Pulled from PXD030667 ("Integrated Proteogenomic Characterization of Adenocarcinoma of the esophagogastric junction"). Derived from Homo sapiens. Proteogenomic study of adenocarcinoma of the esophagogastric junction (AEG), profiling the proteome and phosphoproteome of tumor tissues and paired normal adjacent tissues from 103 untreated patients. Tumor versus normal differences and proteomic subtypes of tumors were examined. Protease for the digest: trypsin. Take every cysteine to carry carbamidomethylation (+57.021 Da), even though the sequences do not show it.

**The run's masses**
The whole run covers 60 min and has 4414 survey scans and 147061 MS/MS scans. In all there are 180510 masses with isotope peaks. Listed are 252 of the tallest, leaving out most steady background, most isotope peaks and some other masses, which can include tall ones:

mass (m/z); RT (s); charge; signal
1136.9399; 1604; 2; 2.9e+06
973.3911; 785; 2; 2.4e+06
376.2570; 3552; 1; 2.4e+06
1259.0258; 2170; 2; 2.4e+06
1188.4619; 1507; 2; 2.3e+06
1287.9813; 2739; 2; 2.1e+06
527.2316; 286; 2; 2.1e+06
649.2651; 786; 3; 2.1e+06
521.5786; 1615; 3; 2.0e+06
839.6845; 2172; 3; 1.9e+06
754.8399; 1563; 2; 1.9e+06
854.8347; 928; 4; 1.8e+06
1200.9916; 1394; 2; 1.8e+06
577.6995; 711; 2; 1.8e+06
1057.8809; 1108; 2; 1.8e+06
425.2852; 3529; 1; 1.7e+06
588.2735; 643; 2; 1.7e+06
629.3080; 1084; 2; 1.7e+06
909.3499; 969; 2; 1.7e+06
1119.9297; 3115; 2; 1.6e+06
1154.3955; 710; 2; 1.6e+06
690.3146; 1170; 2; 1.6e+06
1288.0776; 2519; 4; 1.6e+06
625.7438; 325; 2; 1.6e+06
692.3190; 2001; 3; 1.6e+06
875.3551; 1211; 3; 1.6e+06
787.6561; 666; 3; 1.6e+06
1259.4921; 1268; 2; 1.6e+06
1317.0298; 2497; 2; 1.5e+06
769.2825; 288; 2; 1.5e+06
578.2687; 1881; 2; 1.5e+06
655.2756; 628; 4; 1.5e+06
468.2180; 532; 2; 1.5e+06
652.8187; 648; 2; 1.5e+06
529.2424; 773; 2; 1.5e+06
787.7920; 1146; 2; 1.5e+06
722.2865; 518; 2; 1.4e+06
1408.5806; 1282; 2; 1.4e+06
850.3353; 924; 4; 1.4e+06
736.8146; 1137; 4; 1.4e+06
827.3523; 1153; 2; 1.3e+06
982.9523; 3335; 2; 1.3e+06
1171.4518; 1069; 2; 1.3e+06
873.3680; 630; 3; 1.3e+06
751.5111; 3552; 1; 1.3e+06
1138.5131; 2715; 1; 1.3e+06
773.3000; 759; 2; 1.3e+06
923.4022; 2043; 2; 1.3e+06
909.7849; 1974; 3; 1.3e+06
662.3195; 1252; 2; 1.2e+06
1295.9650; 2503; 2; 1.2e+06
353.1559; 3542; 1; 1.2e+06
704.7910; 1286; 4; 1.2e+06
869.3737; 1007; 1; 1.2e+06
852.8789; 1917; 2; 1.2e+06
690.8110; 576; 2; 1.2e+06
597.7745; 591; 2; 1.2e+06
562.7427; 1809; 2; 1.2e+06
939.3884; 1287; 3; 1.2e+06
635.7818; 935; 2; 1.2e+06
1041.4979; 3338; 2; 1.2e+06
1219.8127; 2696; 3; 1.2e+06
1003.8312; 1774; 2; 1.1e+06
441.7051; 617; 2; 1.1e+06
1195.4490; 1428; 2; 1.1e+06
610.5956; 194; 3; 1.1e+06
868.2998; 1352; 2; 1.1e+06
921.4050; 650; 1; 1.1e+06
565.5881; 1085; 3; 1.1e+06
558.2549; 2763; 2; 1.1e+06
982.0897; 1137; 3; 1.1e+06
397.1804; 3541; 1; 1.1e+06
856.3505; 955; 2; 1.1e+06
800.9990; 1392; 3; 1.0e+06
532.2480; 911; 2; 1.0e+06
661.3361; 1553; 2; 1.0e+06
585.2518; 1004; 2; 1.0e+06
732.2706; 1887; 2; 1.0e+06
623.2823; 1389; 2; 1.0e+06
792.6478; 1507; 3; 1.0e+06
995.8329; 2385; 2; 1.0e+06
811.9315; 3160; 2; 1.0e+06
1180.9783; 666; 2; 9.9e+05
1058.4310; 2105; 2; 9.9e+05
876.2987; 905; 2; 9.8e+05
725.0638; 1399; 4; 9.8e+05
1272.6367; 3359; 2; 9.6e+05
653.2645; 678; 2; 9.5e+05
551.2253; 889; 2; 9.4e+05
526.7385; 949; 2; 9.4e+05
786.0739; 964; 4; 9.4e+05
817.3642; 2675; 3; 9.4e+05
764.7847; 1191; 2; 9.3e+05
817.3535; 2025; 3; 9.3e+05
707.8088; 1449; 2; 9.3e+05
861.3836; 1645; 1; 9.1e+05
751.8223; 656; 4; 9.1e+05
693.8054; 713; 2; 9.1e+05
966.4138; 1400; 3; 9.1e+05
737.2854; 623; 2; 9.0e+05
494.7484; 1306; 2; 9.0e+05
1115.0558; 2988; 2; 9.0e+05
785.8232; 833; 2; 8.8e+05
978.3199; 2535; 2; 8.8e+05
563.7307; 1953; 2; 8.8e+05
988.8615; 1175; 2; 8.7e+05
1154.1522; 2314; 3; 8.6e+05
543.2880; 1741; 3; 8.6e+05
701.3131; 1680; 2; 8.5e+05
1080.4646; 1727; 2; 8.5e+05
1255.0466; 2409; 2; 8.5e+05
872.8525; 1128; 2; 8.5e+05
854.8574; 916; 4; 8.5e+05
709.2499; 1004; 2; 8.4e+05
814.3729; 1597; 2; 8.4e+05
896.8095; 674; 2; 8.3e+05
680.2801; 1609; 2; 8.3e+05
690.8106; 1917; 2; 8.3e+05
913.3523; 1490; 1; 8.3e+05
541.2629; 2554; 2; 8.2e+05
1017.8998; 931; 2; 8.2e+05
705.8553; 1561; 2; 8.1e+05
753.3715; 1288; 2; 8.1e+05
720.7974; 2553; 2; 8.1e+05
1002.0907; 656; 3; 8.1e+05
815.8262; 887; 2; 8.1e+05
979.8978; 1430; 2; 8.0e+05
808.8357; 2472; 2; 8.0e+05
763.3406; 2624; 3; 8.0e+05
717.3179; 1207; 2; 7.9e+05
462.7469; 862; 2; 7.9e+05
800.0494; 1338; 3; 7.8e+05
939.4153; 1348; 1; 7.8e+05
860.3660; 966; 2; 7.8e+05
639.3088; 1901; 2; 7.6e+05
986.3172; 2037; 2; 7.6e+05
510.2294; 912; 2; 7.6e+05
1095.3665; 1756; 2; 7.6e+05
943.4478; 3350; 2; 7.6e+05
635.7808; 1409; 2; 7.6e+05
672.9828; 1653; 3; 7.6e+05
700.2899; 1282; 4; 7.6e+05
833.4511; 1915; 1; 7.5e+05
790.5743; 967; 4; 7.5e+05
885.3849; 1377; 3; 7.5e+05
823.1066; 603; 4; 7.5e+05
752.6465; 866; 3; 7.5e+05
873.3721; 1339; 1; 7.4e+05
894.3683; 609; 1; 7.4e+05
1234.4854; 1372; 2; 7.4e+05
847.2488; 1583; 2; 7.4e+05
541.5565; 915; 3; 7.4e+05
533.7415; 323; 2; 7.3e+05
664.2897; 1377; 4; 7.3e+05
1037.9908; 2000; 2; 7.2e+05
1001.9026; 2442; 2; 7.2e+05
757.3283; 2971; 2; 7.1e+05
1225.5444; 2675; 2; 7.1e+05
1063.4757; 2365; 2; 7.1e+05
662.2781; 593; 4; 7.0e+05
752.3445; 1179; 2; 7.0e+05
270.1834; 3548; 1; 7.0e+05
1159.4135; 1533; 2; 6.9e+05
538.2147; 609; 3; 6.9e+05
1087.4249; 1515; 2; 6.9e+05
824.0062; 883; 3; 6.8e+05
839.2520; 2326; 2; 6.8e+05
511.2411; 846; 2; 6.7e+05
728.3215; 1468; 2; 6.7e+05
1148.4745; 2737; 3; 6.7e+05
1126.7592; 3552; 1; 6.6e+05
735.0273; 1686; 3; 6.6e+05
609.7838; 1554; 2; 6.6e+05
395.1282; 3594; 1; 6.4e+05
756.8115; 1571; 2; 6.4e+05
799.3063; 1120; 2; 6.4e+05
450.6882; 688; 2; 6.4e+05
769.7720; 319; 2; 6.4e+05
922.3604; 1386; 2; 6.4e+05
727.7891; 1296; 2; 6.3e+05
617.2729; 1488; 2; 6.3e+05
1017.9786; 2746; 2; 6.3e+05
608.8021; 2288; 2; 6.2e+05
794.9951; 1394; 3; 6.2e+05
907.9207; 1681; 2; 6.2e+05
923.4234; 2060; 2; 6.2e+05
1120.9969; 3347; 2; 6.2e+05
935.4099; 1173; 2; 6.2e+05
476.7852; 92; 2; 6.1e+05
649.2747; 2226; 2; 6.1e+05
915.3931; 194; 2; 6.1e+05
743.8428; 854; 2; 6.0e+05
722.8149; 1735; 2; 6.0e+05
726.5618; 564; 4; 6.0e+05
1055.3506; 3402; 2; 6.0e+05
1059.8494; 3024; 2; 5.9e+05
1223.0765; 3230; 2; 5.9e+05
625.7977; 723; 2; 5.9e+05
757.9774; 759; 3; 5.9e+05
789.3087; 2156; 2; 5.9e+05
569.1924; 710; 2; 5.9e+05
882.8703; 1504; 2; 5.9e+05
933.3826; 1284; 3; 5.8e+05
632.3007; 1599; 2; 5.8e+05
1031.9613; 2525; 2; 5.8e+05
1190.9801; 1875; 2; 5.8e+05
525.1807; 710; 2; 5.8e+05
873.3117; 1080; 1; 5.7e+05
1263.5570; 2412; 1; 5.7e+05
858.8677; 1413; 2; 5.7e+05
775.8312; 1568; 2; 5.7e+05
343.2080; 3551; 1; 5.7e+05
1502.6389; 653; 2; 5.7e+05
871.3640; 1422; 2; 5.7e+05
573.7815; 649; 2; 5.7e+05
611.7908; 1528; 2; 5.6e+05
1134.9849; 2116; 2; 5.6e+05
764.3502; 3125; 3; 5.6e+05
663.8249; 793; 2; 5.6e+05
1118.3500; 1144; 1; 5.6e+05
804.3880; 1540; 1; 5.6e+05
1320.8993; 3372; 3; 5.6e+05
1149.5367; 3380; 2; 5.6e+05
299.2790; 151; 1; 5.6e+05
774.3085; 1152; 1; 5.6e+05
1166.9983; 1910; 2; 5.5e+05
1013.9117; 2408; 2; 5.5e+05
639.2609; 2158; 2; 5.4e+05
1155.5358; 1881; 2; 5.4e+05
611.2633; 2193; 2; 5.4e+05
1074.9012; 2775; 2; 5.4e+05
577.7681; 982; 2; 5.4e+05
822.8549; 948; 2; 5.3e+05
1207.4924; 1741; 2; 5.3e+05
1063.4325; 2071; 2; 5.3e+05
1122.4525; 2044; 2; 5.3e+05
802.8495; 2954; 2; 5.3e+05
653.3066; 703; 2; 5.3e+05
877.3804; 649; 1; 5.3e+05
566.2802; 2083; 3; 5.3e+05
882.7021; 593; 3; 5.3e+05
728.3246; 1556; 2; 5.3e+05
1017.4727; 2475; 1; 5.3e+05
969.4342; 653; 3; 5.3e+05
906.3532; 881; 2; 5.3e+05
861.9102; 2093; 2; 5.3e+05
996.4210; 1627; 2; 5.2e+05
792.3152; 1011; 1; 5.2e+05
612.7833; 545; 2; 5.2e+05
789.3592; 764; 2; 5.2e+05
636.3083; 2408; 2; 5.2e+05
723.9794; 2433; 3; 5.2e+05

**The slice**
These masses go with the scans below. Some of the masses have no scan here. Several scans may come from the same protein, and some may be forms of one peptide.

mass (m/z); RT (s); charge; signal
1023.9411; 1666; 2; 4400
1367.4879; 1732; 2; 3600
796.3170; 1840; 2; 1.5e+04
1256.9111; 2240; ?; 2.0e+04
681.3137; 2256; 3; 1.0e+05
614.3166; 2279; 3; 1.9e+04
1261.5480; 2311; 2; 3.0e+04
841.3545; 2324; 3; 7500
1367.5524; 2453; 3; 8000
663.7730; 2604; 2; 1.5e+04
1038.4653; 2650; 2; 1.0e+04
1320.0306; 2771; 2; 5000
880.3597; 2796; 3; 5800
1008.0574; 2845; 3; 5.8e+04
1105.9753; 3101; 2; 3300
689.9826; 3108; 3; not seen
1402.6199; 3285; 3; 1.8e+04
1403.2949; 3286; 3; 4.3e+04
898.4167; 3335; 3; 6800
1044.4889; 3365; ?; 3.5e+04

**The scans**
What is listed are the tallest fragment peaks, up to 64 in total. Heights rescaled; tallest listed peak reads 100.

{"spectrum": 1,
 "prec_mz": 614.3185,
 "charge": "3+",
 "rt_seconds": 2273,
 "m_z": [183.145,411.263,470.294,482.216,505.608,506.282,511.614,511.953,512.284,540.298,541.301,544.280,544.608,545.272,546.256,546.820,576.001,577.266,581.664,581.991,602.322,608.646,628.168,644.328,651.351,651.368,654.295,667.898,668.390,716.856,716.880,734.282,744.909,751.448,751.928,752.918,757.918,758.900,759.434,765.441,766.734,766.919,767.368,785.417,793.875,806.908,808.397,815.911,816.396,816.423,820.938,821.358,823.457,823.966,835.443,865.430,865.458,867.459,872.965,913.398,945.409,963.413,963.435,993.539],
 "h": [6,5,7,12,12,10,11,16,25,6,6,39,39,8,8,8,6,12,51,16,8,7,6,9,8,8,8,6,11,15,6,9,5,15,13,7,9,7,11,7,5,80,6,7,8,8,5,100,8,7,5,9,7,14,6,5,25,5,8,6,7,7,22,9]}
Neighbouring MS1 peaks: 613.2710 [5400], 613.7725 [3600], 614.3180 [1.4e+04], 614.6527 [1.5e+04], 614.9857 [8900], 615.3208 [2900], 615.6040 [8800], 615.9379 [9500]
Interpretation: PLPTLEVKPPDRPSS(+79.97)K (prob. 50%); PLPTLEVKPPDRPS(+79.97)SK (prob. 40%)
Positional isomers that this scan does not fully resolve.
Protein: Splicing factor, suppressor of white-apricot homolog (SFSWAP, Q12872)
Marked peaks, assuming the first: 470.294 = internal LEVK, 482.216 = y8++, 540.298 = internal PTLEV, 544.280 = y14+++, 546.256 = y9++, 581.664 = precursor-H3PO4+++, 608.646 = precursor-NH3+++, 651.368 = b6+, 654.295 = y5+, 716.856 = y12++, 766.919 = y14-H3PO4++, 806.908 = y14-H2O++, 815.911 = y14++, 823.457 = y15-H3PO4++, 865.458 = y8-H3PO4+, 945.409 = y8-H2O+, 963.435 = y8+, 993.539 = y9-H3PO4+

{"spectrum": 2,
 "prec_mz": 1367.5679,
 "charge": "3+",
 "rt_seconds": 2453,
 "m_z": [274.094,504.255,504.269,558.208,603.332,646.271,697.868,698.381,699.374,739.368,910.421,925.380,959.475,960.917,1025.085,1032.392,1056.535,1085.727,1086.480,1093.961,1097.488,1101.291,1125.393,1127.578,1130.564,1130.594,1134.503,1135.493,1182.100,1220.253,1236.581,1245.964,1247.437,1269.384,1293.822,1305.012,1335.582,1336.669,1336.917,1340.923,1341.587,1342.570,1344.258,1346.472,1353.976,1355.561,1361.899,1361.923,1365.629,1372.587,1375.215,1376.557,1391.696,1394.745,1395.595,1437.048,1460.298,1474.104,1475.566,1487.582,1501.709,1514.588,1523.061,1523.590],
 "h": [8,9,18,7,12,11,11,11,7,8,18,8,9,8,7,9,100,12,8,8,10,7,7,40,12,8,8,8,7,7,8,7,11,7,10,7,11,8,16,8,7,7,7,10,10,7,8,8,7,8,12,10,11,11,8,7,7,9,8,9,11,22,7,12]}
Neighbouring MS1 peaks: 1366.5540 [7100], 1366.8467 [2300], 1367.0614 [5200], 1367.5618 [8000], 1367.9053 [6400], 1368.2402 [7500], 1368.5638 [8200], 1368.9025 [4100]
Interpretation: LDDDS(+79.97)DDDEESKEGQESSSSAANTNPAVAPPCVVVEEK (prob. 10%); LDDDSDDDEES(+79.97)KEGQESSSSAANTNPAVAPPCVVVEEK (prob. 10%); LDDDSDDDEESKEGQES(+79.97)SSSAANTNPAVAPPCVVVEEK (prob. 10%); LDDDSDDDEESKEGQESS(+79.97)SSAANTNPAVAPPCVVVEEK (prob. 10%)
Positional isomers that this scan does not fully resolve.
Protein: Splicing factor, suppressor of white-apricot homolog (SFSWAP, Q12872), if the peptide is right
Marked peaks, assuming the first: 504.269 = y4+, 603.332 = y5+, 697.868 = y13++, 959.475 = y8+, 1056.535 = y9+, 1127.578 = y10+, 1305.012 = b25-H3PO4++, 1346.472 = b12-H3PO4+, 1353.976 = b25++, 1361.899 = precursor-NH3+++, 1394.745 = y13+, 1474.104 = b29-H3PO4++, 1487.582 = b28++, 1514.588 = b29-NH3++, 1523.061 = b29++

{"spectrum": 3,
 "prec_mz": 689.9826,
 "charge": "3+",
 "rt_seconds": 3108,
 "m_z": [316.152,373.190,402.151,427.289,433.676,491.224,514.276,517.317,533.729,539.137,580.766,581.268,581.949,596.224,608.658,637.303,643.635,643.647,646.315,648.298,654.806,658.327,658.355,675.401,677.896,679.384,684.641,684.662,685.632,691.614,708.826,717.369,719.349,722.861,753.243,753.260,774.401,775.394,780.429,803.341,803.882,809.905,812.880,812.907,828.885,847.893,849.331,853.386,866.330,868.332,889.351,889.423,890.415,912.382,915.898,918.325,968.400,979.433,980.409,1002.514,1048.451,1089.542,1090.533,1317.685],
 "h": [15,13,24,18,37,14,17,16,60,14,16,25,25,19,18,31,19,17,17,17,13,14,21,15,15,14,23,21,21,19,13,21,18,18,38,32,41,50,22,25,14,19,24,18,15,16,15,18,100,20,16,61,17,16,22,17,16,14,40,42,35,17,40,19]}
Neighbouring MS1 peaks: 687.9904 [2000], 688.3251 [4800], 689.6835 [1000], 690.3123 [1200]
Interpretation: KNS(+79.97)DNNLLSLDGLDNEVK (prob. 80%)
Protein: Trafficking protein particle complex subunit 8 (TRAPPC8, Q9Y2L5), if the peptide is right
Marked peaks: 316.152 = internal SLD, 427.289 = internal LLSL, 433.676 = b7++, 533.729 = b9++, 581.268 = b10-H2O++, 658.355 = y12++, 717.369 = y6+, 753.260 = b6+, 774.401 = y7+, 866.330 = b7+, 889.423 = y8+, 979.433 = b8+, 1002.514 = y9+, 1048.451 = b9-H2O+, 1089.542 = y10+

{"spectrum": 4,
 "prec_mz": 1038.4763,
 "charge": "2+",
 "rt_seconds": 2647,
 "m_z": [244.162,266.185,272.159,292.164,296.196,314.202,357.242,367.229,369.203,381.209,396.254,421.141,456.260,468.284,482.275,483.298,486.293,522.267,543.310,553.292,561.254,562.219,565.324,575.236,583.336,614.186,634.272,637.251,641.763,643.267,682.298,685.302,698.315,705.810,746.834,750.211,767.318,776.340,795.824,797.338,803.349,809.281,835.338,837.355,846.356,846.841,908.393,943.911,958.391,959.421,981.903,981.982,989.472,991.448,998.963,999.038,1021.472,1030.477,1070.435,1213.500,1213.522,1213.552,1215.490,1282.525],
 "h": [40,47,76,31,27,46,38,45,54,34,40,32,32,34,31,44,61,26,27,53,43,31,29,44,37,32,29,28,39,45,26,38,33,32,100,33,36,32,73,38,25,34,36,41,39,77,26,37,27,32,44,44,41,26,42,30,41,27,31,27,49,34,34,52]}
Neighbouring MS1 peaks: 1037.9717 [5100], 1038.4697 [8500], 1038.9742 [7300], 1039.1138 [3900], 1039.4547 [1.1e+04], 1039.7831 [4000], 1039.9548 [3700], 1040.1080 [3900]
Interpretation: TAVLTPLS(+79.97)PSASENCSAYK (prob. 85%)
Protein: Trafficking protein particle complex subunit 8 (TRAPPC8, Q9Y2L5)
Marked peaks: 244.162 = a3+, 272.159 = b3+, 292.164 = y2-H2O+, 367.229 = b4-H2O+, 381.209 = y3+, 468.284 = b5-H2O+, 486.293 = b5+, 565.324 = b6-H2O+, 583.336 = b6+, 641.763 = y12-H3PO4++, 698.315 = y13-H3PO4++, 746.834 = y14-H3PO4++, 795.824 = y14++, 837.355 = y15-H2O++, 846.356 = y15++, 943.911 = y17-NH3++, 958.391 = y8+, 989.472 = precursor-H3PO4++, 1213.522 = y11+, 1282.525 = y12-H3PO4+

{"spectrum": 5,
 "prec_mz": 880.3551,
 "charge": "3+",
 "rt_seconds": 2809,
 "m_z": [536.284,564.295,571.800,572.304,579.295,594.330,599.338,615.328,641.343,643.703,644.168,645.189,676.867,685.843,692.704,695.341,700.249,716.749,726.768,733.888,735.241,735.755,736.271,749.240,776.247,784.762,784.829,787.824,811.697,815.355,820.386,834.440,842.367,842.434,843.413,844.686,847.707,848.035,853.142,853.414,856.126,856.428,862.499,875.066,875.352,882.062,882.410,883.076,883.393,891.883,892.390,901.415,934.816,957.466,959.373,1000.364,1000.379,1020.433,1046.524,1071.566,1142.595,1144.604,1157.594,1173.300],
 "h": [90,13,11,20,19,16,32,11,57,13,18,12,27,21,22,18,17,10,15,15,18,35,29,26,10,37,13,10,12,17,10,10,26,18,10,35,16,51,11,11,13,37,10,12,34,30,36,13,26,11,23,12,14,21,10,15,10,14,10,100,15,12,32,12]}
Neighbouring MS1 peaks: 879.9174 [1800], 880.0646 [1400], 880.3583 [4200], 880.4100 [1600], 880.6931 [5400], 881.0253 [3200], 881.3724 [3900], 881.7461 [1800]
Interpretation: RSQS(+79.97)S(+79.97)S(+79.97)QGDNPLAPGYLPPHYK (prob. 20%); RS(+79.97)QS(+79.97)SS(+79.97)QGDNPLAPGYLPPHYK (prob. 15%); RS(+79.97)QSS(+79.97)S(+79.97)QGDNPLAPGYLPPHYK (prob. 15%); RS(+79.97)QS(+79.97)S(+79.97)SQGDNPLAPGYLPPHYK (prob. 15%)
Positional isomers that this scan does not fully resolve.
Protein: Protein FAM83H (FAM83H, Q6ZRV2), if the peptide is right
Marked peaks, assuming the first: 536.284 = y9++, 571.800 = y10++, 641.343 = y5+, 643.703 = b11-H3PO4++, 644.168 = b10++, 676.867 = y12++, 692.704 = b11++, 700.249 = b12-H3PO4++, 733.888 = y13++, 749.240 = b12++, 776.247 = b13-NH3++, 784.762 = b13++, 847.707 = precursor-H3PO4+++, 934.816 = b16-NH3++, 957.466 = y8-NH3+, 1071.566 = y9+, 1142.595 = y10+, 1173.300 = b9+

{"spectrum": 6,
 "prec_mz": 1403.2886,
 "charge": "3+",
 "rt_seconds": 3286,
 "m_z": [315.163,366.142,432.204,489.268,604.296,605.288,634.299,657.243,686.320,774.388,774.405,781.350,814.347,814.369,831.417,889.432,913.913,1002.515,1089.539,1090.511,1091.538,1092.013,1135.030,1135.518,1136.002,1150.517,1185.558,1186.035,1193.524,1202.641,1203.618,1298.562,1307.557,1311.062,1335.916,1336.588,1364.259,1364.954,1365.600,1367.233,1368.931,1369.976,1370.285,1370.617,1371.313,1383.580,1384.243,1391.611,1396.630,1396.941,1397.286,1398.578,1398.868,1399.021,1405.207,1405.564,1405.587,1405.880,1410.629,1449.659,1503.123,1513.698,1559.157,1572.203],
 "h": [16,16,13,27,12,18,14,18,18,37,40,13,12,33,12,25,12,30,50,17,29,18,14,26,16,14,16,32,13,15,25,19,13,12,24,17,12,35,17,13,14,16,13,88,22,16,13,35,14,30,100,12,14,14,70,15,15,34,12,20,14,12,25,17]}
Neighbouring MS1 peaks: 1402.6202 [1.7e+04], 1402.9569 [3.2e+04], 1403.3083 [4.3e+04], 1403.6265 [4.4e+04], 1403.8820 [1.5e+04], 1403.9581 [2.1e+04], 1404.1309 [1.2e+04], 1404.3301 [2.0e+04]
Interpretation: NSIQNQESYEDGPCTITSNKNS(+79.97)DNNLLSLDGLDNEVK selected as M+2 (prob. 40%); NSIQNQESYEDGPCTITS(+79.97)NKNSDNNLLSLDGLDNEVK selected as M+2 (prob. 20%)
Positional isomers that this scan does not fully resolve.
Protein: Trafficking protein particle complex subunit 8 (TRAPPC8, Q9Y2L5), if the peptide is right
Marked peaks, assuming the first: 315.163 = b3+, 489.268 = y4+, 604.296 = y5+, 774.405 = y7+, 814.369 = b7+, 889.432 = y8+, 1002.515 = y9+, 1089.539 = y10+, 1135.030 = y20++, 1185.558 = y21++, 1193.524 = b10+, 1202.641 = y11+, 1369.976 = precursor-H3PO4+++, 1396.630 = precursor-H2O+++, 1396.941 = precursor-NH3+++, 1397.286 = precursor-NH3+++ isotope, 1449.659 = y26++, 1559.157 = b27++

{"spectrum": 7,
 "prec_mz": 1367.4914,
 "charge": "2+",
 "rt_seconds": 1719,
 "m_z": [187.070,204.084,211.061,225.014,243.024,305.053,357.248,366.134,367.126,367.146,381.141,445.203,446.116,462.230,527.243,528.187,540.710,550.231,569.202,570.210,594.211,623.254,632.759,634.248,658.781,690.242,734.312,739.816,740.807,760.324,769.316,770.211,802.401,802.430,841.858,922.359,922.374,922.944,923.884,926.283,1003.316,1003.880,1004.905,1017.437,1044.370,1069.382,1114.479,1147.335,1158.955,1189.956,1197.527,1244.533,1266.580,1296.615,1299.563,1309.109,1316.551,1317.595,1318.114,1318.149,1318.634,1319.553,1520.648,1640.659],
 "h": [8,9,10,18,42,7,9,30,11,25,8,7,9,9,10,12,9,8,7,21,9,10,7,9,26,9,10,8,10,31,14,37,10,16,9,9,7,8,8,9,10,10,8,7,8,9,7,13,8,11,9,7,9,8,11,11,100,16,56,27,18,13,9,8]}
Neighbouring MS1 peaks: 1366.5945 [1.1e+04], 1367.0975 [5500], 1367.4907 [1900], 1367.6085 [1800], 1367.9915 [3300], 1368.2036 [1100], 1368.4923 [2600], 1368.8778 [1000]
Interpretation: unknown

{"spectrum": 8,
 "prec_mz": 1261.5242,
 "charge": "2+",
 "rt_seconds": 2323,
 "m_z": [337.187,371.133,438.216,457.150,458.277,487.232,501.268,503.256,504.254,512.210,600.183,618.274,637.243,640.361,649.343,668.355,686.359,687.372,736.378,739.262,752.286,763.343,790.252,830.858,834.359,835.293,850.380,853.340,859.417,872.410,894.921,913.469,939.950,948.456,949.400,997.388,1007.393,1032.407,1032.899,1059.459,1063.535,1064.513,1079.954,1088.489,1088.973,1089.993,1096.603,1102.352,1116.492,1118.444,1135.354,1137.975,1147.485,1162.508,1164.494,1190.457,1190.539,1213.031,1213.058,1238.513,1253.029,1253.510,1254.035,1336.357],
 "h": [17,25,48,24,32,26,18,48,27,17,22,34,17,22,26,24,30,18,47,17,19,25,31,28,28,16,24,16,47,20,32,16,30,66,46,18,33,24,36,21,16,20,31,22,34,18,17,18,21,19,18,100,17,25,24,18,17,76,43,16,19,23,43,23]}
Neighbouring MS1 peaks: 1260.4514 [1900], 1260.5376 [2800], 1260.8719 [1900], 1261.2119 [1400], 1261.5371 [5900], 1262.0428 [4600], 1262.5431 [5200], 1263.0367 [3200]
Interpretation: TFPLAHS(+79.97)PQAECEDQLDAQER (prob. 85%)
Protein: KAT8 regulatory NSL complex subunit 1 (KANSL1, Q7Z3B3)
Marked peaks: 503.256 = y4+, 618.274 = y5+, 649.343 = b6-H2O+, 736.378 = b7-H3PO4+, 834.359 = b7+, 859.417 = y7+, 1032.407 = y17++, 1059.459 = b9+, 1079.954 = y18-H2O++, 1088.489 = y19-H3PO4++, 1088.973 = y18++, 1253.029 = precursor-NH3++

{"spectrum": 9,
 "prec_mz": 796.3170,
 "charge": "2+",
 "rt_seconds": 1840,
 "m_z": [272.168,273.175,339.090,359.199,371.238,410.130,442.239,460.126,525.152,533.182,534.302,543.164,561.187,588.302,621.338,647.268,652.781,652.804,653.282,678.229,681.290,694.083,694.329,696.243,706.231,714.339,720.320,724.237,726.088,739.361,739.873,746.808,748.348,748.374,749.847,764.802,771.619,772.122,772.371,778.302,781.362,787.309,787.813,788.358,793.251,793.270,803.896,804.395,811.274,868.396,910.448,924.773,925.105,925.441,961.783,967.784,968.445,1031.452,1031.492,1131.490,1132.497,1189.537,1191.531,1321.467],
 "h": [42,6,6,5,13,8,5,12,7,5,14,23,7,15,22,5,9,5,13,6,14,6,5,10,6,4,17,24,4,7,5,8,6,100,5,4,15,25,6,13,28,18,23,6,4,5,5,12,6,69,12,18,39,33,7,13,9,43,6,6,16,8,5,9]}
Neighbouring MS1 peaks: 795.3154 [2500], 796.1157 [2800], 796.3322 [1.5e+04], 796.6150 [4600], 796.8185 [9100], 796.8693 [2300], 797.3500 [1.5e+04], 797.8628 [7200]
Interpretation: not identified

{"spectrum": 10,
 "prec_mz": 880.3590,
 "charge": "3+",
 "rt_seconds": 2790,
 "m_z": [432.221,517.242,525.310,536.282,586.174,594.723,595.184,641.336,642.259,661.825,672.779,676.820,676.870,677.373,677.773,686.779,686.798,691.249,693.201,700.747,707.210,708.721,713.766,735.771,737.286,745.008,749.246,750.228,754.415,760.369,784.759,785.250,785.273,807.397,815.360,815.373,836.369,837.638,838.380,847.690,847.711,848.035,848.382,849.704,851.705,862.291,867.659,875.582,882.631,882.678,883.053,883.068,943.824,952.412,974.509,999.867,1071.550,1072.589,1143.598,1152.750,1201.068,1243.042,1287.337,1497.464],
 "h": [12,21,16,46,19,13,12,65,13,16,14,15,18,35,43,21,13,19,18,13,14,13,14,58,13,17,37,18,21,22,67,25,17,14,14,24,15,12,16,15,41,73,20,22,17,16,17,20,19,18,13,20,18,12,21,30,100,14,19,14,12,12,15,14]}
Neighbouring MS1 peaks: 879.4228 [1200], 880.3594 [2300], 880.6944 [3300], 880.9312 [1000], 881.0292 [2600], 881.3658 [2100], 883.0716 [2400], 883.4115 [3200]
Interpretation: RSQS(+79.97)S(+79.97)S(+79.97)QGDNPLAPGYLPPHYK (prob. 25%); RS(+79.97)QS(+79.97)SS(+79.97)QGDNPLAPGYLPPHYK (prob. 20%); RS(+79.97)QSS(+79.97)S(+79.97)QGDNPLAPGYLPPHYK (prob. 20%); RS(+79.97)QS(+79.97)S(+79.97)SQGDNPLAPGYLPPHYK (prob. 20%)
Positional isomers that this scan does not fully resolve.
Protein: Protein FAM83H (FAM83H, Q6ZRV2)
Marked peaks, assuming the first: 536.282 = y9++, 595.184 = b10-H3PO4++, 641.336 = y5+, 676.870 = y12++, 735.771 = b13-H3PO4++, 749.246 = b12++, 754.415 = y6+, 784.759 = b13++, 847.711 = precursor-H3PO4+++, 974.509 = y8+, 999.867 = b17++, 1071.550 = y9+, 1287.337 = b10+, 1497.464 = b12+

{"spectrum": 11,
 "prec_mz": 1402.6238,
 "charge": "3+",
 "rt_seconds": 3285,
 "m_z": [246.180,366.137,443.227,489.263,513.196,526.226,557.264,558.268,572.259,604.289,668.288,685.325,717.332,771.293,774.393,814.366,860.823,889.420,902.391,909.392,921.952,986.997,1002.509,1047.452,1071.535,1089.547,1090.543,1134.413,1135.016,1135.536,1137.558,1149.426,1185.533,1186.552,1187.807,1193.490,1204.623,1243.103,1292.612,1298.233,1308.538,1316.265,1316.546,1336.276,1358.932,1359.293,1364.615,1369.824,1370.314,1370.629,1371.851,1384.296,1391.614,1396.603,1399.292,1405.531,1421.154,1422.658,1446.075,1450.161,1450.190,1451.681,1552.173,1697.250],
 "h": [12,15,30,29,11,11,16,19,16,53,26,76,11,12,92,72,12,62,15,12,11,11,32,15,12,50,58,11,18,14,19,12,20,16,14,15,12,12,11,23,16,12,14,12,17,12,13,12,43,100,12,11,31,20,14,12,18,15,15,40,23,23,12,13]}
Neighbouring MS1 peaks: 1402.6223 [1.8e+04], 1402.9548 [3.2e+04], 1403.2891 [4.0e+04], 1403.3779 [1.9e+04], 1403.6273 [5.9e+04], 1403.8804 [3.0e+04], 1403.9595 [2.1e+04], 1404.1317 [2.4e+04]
Interpretation: NSIQNQESYEDGPCTITSNKNS(+79.97)DNNLLSLDGLDNEVK (prob. 60%); NSIQNQESYEDGPCTITS(+79.97)NKNSDNNLLSLDGLDNEVK (prob. 25%); NSIQNQESYEDGPCTITSNKNSDNNLLS(+79.97)LDGLDNEVK (prob. 5%)
Positional isomers that this scan does not fully resolve.
Protein: Trafficking protein particle complex subunit 8 (TRAPPC8, Q9Y2L5)
Marked peaks, assuming the first: 246.180 = y2+, 443.227 = b4+, 489.263 = y4+, 557.264 = b5+, 604.289 = y5+, 668.288 = b6-NH3+, 685.325 = b6+, 774.393 = y7+, 814.366 = b7+, 889.420 = y8+, 1002.509 = y9+, 1047.452 = b9-NH3+, 1071.535 = y10-H2O+, 1089.547 = y10+, 1090.543 = y10+ isotope, 1135.016 = y20++, 1185.533 = y21++, 1193.490 = b10+, 1292.612 = y23++, 1308.538 = b11+, 1396.603 = precursor-H2O+++, 1421.154 = y25++, 1446.075 = b25++

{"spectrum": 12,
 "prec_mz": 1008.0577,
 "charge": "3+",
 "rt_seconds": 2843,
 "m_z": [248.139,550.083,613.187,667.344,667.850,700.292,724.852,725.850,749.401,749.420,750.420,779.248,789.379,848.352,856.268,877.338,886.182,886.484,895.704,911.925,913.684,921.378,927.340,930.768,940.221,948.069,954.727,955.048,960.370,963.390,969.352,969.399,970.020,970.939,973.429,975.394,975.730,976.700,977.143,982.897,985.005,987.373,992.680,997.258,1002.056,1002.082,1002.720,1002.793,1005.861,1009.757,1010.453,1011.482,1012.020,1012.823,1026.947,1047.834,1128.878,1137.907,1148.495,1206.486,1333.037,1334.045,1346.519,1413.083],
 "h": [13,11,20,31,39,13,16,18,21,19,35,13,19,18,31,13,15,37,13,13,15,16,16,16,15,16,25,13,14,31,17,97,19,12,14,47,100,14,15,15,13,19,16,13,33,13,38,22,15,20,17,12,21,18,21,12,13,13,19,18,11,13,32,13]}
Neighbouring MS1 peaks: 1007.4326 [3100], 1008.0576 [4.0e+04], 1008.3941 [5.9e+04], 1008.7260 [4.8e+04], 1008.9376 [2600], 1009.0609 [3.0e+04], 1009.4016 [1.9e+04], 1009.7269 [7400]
Interpretation: S(+79.97)GVSSDNEDDDDEEDGNYLHPSLFASK (prob. 35%); SGVSS(+79.97)DNEDDDDEEDGNYLHPSLFASK (prob. 30%); SGVS(+79.97)SDNEDDDDEEDGNYLHPSLFASK (prob. 25%)
Positional isomers that this scan does not fully resolve.
Protein: Splicing factor, suppressor of white-apricot homolog (SFSWAP, Q12872)
Marked peaks, assuming the first: 613.187 = b6+, 667.344 = y12++, 667.850 = y12++ isotope, 724.852 = y13++, 749.420 = y7+, 789.379 = y14++, 856.268 = b8+, 886.484 = y8+, 975.394 = precursor-H3PO4+++, 975.730 = precursor-H3PO4+++ isotope, 1002.056 = precursor-H2O+++, 1128.878 = b20-NH3++, 1148.495 = y20++

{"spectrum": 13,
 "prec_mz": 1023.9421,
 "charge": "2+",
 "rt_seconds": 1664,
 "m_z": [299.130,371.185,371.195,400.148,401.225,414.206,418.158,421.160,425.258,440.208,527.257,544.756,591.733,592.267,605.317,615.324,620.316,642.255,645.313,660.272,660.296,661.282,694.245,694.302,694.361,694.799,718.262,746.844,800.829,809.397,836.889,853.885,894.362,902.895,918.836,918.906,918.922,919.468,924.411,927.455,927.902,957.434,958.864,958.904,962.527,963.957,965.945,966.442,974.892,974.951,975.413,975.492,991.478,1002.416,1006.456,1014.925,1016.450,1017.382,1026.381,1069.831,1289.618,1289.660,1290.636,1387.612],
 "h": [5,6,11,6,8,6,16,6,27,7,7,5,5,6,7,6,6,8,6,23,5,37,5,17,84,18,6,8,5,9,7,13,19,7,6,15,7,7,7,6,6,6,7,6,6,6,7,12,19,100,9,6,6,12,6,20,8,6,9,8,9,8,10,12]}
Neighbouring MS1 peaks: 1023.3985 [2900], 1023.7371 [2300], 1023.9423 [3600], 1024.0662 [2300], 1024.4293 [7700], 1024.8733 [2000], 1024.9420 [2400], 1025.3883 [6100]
Interpretation: LEQSSDPSNS(+79.97)IDGPDHLR (prob. 45%); LEQSSDPS(+79.97)NSIDGPDHLR (prob. 30%)
Positional isomers that this scan does not fully resolve.
Protein: Trafficking protein particle complex subunit 8 (TRAPPC8, Q9Y2L5), if the peptide is right
Marked peaks, assuming the first: 371.195 = b3+, 418.158 = internal QSSD, 425.258 = y3+, 440.208 = b4-H2O+, 620.316 = y5-NH3+, 645.313 = y12-H3PO4++, 660.272 = b6+, 694.245 = internal PSNS(+79.97)ID, 694.302 = y12++, 694.361 = y6+, 694.799 = y12++ isotope, 809.397 = y7+, 853.885 = y16-H3PO4++, 894.362 = y16-NH3++, 902.895 = y16++, 958.904 = y17-NH3++, 974.951 = precursor-H3PO4++, 991.478 = y9-H3PO4+, 1014.925 = precursor-H2O++, 1289.618 = y12-H3PO4+, 1387.612 = y12+

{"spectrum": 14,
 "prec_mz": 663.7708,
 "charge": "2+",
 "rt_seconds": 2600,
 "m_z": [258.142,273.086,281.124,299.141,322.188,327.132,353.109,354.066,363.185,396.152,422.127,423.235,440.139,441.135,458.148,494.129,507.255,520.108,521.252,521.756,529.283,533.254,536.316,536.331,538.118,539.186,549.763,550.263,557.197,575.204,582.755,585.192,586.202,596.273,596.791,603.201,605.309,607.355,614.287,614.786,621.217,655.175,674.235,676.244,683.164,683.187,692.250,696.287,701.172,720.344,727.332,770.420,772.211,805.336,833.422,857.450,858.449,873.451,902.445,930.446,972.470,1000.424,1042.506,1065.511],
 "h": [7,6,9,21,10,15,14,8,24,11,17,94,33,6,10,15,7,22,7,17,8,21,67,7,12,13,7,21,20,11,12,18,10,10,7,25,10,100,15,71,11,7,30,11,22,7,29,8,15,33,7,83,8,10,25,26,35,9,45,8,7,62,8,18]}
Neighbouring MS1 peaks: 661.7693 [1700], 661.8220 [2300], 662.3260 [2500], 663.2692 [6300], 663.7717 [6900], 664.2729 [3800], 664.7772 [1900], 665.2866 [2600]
Interpretation: YYS(+79.97)LDELSEK (prob. 95%)
Protein: Serine/threonine-protein phosphatase CPPED1 (CPPED1, Q9BRF8)
Marked peaks: 258.142 = y2-H2O+, 299.141 = a2+, 327.132 = b2+, 363.185 = y3+, 396.152 = b3-H3PO4+, 494.129 = b3+, 533.254 = y9-H3PO4++, 605.309 = y5+, 614.786 = precursor-H3PO4++, 720.344 = y6+, 833.422 = y7+, 902.445 = y8-H3PO4+, 1000.424 = y8+, 1065.511 = y9-H3PO4+
Looks chimeric with: EGS(+79.97)DSYAITFR, 2+, precursor 663.27. Ions: 322.188 = y2+, 354.066 = b3+, 423.235 = y3+, 536.316 = y4+, 607.355 = y5+, 770.420 = y6+, 857.450 = y7+, 972.470 = y8+

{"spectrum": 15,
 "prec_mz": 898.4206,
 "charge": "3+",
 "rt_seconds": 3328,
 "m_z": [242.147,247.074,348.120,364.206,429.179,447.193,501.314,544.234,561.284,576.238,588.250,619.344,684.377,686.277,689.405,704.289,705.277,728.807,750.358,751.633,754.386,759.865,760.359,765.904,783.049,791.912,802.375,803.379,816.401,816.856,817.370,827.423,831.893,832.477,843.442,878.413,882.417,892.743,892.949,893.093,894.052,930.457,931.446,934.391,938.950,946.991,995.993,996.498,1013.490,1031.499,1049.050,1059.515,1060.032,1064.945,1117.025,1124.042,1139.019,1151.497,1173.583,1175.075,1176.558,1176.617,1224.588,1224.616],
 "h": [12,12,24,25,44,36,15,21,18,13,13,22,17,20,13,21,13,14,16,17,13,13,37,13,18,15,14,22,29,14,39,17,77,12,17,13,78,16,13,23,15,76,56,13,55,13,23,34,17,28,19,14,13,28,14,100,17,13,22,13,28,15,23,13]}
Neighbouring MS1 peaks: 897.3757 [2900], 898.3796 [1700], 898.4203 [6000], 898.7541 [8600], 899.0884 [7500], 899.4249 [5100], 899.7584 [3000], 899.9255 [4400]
Interpretation: unknown

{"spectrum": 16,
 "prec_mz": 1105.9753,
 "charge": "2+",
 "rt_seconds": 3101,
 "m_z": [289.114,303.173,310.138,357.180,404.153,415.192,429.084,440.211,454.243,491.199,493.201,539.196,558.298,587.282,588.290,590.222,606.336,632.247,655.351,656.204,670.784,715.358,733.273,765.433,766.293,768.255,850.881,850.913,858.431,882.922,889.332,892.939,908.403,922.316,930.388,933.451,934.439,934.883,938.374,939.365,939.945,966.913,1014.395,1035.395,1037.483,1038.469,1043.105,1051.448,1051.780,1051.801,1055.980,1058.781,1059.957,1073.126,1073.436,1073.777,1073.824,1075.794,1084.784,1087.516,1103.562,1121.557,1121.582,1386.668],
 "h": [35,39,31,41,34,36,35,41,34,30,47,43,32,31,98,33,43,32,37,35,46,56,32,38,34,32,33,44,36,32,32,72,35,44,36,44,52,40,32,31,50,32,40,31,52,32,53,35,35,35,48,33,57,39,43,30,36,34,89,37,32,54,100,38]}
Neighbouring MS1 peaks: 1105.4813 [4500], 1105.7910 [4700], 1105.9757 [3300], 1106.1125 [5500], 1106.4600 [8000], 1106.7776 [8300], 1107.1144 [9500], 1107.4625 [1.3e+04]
Interpretation: CST(+79.97)PELGLDEQSVQPWER (prob. 60%); CS(+79.97)TPELGLDEQSVQPWER (prob. 25%)
Positional isomers that this scan does not fully resolve.
Protein: KAT8 regulatory NSL complex subunit 1 (KANSL1, Q7Z3B3)
Marked peaks, assuming the first: 429.084 = b3+, 587.282 = y4+, 715.358 = y5+, 768.255 = b6+, 882.922 = y15-H2O++, 933.451 = y16-H3PO4++, 938.374 = b8+, 1035.395 = b9-H2O+, 1386.668 = y11+

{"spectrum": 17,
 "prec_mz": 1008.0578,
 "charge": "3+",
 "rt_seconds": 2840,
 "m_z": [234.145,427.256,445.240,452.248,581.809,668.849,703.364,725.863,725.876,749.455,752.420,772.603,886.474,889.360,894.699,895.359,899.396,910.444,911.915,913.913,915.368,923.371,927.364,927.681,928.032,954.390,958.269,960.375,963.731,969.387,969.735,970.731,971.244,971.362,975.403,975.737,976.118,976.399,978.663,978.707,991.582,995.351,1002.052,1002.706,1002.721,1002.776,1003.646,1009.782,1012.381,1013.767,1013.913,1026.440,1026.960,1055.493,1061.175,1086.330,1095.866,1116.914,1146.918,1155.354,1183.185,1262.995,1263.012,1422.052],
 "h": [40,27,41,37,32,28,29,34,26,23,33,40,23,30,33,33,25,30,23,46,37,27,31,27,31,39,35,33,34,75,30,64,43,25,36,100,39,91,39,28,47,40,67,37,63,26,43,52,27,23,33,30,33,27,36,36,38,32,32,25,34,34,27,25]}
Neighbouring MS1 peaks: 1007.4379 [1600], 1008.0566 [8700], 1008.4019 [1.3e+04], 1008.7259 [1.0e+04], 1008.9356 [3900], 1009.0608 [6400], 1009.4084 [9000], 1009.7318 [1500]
Interpretation: S(+79.97)GVSSDNEDDDDEEDGNYLHPSLFASK (prob. 45%); SGVS(+79.97)SDNEDDDDEEDGNYLHPSLFASK (prob. 25%); SGVSS(+79.97)DNEDDDDEEDGNYLHPSLFASK (prob. 20%)
Positional isomers that this scan does not fully resolve.
Protein: Splicing factor, suppressor of white-apricot homolog (SFSWAP, Q12872)
Marked peaks, assuming the first: 234.145 = y2+, 452.248 = y4+, 581.809 = y10++, 886.474 = y8+, 975.403 = precursor-H3PO4+++, 975.737 = precursor-H3PO4+++ isotope, 1002.052 = precursor-H2O+++, 1026.440 = y18++, 1086.330 = b10+, 1263.012 = y22++

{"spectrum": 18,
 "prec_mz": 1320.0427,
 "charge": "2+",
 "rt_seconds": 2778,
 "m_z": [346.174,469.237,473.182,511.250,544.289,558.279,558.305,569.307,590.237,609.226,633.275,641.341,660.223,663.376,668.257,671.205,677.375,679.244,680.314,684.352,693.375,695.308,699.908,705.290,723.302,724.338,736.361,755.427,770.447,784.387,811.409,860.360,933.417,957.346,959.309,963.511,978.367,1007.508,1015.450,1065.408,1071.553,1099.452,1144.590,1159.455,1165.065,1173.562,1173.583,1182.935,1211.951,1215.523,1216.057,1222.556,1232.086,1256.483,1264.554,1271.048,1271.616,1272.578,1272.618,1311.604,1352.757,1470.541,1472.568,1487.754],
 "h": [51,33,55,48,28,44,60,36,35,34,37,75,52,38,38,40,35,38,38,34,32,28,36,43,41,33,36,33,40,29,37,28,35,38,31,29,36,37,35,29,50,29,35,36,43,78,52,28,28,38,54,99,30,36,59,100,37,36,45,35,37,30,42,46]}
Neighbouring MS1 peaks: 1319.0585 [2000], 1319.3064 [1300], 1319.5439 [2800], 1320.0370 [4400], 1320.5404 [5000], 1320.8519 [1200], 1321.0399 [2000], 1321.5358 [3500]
Interpretation: RS(+79.97)QS(+79.97)S(+79.97)SQGDNPLAPGYLPPHYK (prob. 15%); RS(+79.97)QS(+79.97)SS(+79.97)QGDNPLAPGYLPPHYK (prob. 15%); RSQS(+79.97)S(+79.97)S(+79.97)QGDNPLAPGYLPPHYK (prob. 15%); RS(+79.97)QSS(+79.97)S(+79.97)QGDNPLAPGYLPPHYK (prob. 10%)
Positional isomers that this scan does not fully resolve.
Protein: Protein FAM83H (FAM83H, Q6ZRV2), if the peptide is right
Marked peaks, assuming the first: 544.289 = y4+, 641.341 = y5+, 811.409 = y15-NH3++, 1071.553 = y9+, 1271.048 = precursor-H3PO4++, 1352.757 = y12+, 1470.541 = b13-H3PO4+

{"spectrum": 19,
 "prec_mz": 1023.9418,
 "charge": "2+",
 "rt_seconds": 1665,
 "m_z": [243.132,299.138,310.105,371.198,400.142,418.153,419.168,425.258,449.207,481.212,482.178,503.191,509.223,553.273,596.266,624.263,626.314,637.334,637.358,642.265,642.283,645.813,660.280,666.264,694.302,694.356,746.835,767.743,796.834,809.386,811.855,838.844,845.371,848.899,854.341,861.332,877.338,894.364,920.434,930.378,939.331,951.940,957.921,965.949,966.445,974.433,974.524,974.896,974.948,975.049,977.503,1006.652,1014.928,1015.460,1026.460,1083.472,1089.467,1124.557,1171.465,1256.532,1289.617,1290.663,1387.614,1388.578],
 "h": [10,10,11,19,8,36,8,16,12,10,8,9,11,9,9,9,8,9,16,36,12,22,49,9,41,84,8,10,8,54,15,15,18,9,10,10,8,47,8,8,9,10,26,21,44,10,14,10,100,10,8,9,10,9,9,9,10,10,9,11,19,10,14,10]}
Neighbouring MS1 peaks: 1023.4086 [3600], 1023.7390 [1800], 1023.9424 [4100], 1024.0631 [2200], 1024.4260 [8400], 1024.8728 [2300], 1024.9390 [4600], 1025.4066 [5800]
Interpretation: LEQSSDPSNS(+79.97)IDGPDHLR (prob. 90%); LEQSSDPS(+79.97)NSIDGPDHLR (prob. 5%)
Positional isomers that this scan does not fully resolve.
Protein: Trafficking protein particle complex subunit 8 (TRAPPC8, Q9Y2L5)
Marked peaks, assuming the first: 243.132 = b2+, 418.153 = internal QSSD, 425.258 = y3+, 553.273 = y10-H3PO4++, 637.334 = y5+, 642.265 = b6-H2O+, 660.280 = b6+, 694.302 = y12++, 694.356 = y6+, 809.386 = y7+, 838.844 = y15++, 894.364 = y16-NH3++, 974.948 = precursor-H3PO4++, 1014.928 = precursor-H2O++, 1089.467 = y9+, 1289.617 = y12-H3PO4+

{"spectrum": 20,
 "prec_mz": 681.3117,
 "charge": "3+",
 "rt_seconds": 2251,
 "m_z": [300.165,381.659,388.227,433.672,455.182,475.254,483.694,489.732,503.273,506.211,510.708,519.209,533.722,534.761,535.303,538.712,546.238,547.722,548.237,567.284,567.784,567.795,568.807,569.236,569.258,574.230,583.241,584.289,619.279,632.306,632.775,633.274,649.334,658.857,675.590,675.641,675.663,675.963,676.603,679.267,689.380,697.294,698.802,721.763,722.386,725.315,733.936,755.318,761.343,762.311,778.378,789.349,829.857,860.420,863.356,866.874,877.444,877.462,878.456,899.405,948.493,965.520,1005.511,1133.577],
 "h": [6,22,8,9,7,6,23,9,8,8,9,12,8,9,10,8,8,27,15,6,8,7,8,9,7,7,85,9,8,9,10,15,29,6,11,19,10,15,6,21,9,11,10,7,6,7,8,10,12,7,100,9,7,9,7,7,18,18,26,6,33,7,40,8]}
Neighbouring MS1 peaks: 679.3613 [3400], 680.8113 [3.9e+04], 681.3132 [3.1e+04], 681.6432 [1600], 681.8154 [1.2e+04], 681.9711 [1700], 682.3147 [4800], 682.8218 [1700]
Interpretation: RHS(+79.97)FATEGAGAVENFAAAR (prob. 95%)
Protein: Protein FAM83H (FAM83H, Q6ZRV2)
Marked peaks: 300.165 = y3-NH3+, 381.659 = b6-H2O++, 388.227 = y4+, 455.182 = b7++, 483.694 = b8++, 519.209 = b9++, 535.303 = y5+, 538.712 = b10-H2O++, 547.722 = b10++, 567.284 = y12++, 567.784 = y12++ isotope, 574.230 = b11-H2O++, 583.241 = b11++, 632.306 = y6-NH3+, 632.775 = b12++, 633.274 = b12++ isotope, 649.334 = y6+, 675.641 = precursor-NH3+++, 679.267 = b5+, 697.294 = b13++, 761.343 = y7-NH3+, 762.311 = b6-H2O+, 778.378 = y7+, 860.420 = y8-NH3+, 863.356 = b16++, 877.444 = y8+, 948.493 = y9+, 1005.511 = y10+, 1133.577 = y12+

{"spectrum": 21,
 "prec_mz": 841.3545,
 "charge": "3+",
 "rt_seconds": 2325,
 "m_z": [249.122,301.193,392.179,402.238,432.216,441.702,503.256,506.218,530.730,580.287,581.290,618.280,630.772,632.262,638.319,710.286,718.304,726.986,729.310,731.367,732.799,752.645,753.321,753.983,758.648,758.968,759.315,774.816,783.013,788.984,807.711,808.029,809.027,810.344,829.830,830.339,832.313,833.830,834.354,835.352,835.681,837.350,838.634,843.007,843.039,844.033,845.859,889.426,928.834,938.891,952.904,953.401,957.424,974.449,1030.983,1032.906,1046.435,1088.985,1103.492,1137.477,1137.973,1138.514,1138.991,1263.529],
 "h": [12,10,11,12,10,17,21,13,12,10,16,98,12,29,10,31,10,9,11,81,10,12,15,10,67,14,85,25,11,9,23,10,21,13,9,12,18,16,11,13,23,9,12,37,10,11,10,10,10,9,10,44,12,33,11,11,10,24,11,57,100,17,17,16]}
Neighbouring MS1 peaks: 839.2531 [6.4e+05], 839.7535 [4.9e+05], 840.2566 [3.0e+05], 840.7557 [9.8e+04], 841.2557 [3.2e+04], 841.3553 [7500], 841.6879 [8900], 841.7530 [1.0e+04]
Same neutral mass as scan 8, at another charge and at about the same time. The peaks in common include that scan's b7+, y4+ and y5+.
Interpretation: TFPLAHS(+79.97)PQAECEDQLDAQER (prob. 98%)
Protein: KAT8 regulatory NSL complex subunit 1 (KANSL1, Q7Z3B3)
Marked peaks: 249.122 = b2+, 432.216 = y3+, 503.256 = y4+, 581.290 = b11-H3PO4++, 618.280 = y5+, 632.262 = y10++, 710.286 = b12++, 731.367 = y6+, 758.648 = y19+++, 774.816 = b13++, 832.313 = b14++, 834.354 = b7+, 835.352 = precursor-H2O+++, 835.681 = precursor-NH3+++, 952.904 = b16++, 957.424 = y8-NH3+, 974.449 = y8+, 1103.492 = y9+, 1137.477 = y19++, 1137.973 = y19++ isotope, 1263.529 = y10+

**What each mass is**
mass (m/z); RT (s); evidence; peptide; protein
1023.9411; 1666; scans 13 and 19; LEQSSDPSNS(+79.97)IDGPDHLR (site uncertain); TRAPPC8
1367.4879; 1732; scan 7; not assigned; -
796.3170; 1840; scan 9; not assigned; -
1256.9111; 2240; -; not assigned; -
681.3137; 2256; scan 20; RHS(+79.97)FATEGAGAVENFAAAR; FAM83H
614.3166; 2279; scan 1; PLPTLEVKPPDRPSS(+79.97)K (site uncertain); SFSWAP
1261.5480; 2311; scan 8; TFPLAHS(+79.97)PQAECEDQLDAQER; KANSL1
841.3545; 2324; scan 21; TFPLAHS(+79.97)PQAECEDQLDAQER; KANSL1
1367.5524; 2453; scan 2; LDDDS(+79.97)DDDEESKEGQESSSSAANTNPAVAPPCVVVEEK (only a guess); SFSWAP, if the peptide is right
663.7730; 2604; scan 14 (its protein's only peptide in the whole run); YYS(+79.97)LDELSEK; CPPED1 (rests on one peptide)
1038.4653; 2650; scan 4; TAVLTPLS(+79.97)PSASENCSAYK; TRAPPC8
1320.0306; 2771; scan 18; RS(+79.97)QS(+79.97)S(+79.97)SQGDNPLAPGYLPPHYK (only a guess); FAM83H, if the peptide is right
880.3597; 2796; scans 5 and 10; RSQS(+79.97)S(+79.97)S(+79.97)QGDNPLAPGYLPPHYK (site uncertain); FAM83H
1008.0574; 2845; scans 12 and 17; S(+79.97)GVSSDNEDDDDEEDGNYLHPSLFASK (site uncertain); SFSWAP
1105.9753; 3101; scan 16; CST(+79.97)PELGLDEQSVQPWER (site uncertain); KANSL1
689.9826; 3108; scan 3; KNS(+79.97)DNNLLSLDGLDNEVK (uncertain); TRAPPC8, if the peptide is right
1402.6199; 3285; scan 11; NSIQNQESYEDGPCTITSNKNS(+79.97)DNNLLSLDGLDNEVK (site uncertain); TRAPPC8
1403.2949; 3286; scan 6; NSIQNQESYEDGPCTITSNKNS(+79.97)DNNLLSLDGLDNEVK selected as M+2 (only a guess); TRAPPC8, if the peptide is right
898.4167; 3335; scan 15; not assigned; -
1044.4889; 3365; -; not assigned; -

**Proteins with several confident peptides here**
- Scans 1, 12 and 17: 2 peptides of Splicing factor, suppressor of white-apricot homolog (SFSWAP, Q12872). These scans cover residues 279-305 and 729-744 of its 951 residues. Scan 2 may belong here too.
- Scans 4, 11 and 19: 3 peptides of Trafficking protein particle complex subunit 8 (TRAPPC8, Q9Y2L5). These scans cover residues 252-288, 302-319 and 964-982 of its 1435 residues. Scans 3, 6 and 13 may belong here too.
- Scans 8, 16 and 21: 2 peptides of KAT8 regulatory NSL complex subunit 1 (KANSL1, Q7Z3B3). These scans cover residues 1020-1037 and 1039-1059 of its 1105 residues.
- Scans 10 and 20: 2 peptides of Protein FAM83H (FAM83H, Q6ZRV2). These scans cover residues 4-25 and 409-427 of its 1179 residues. Scans 5 and 18 may belong here too.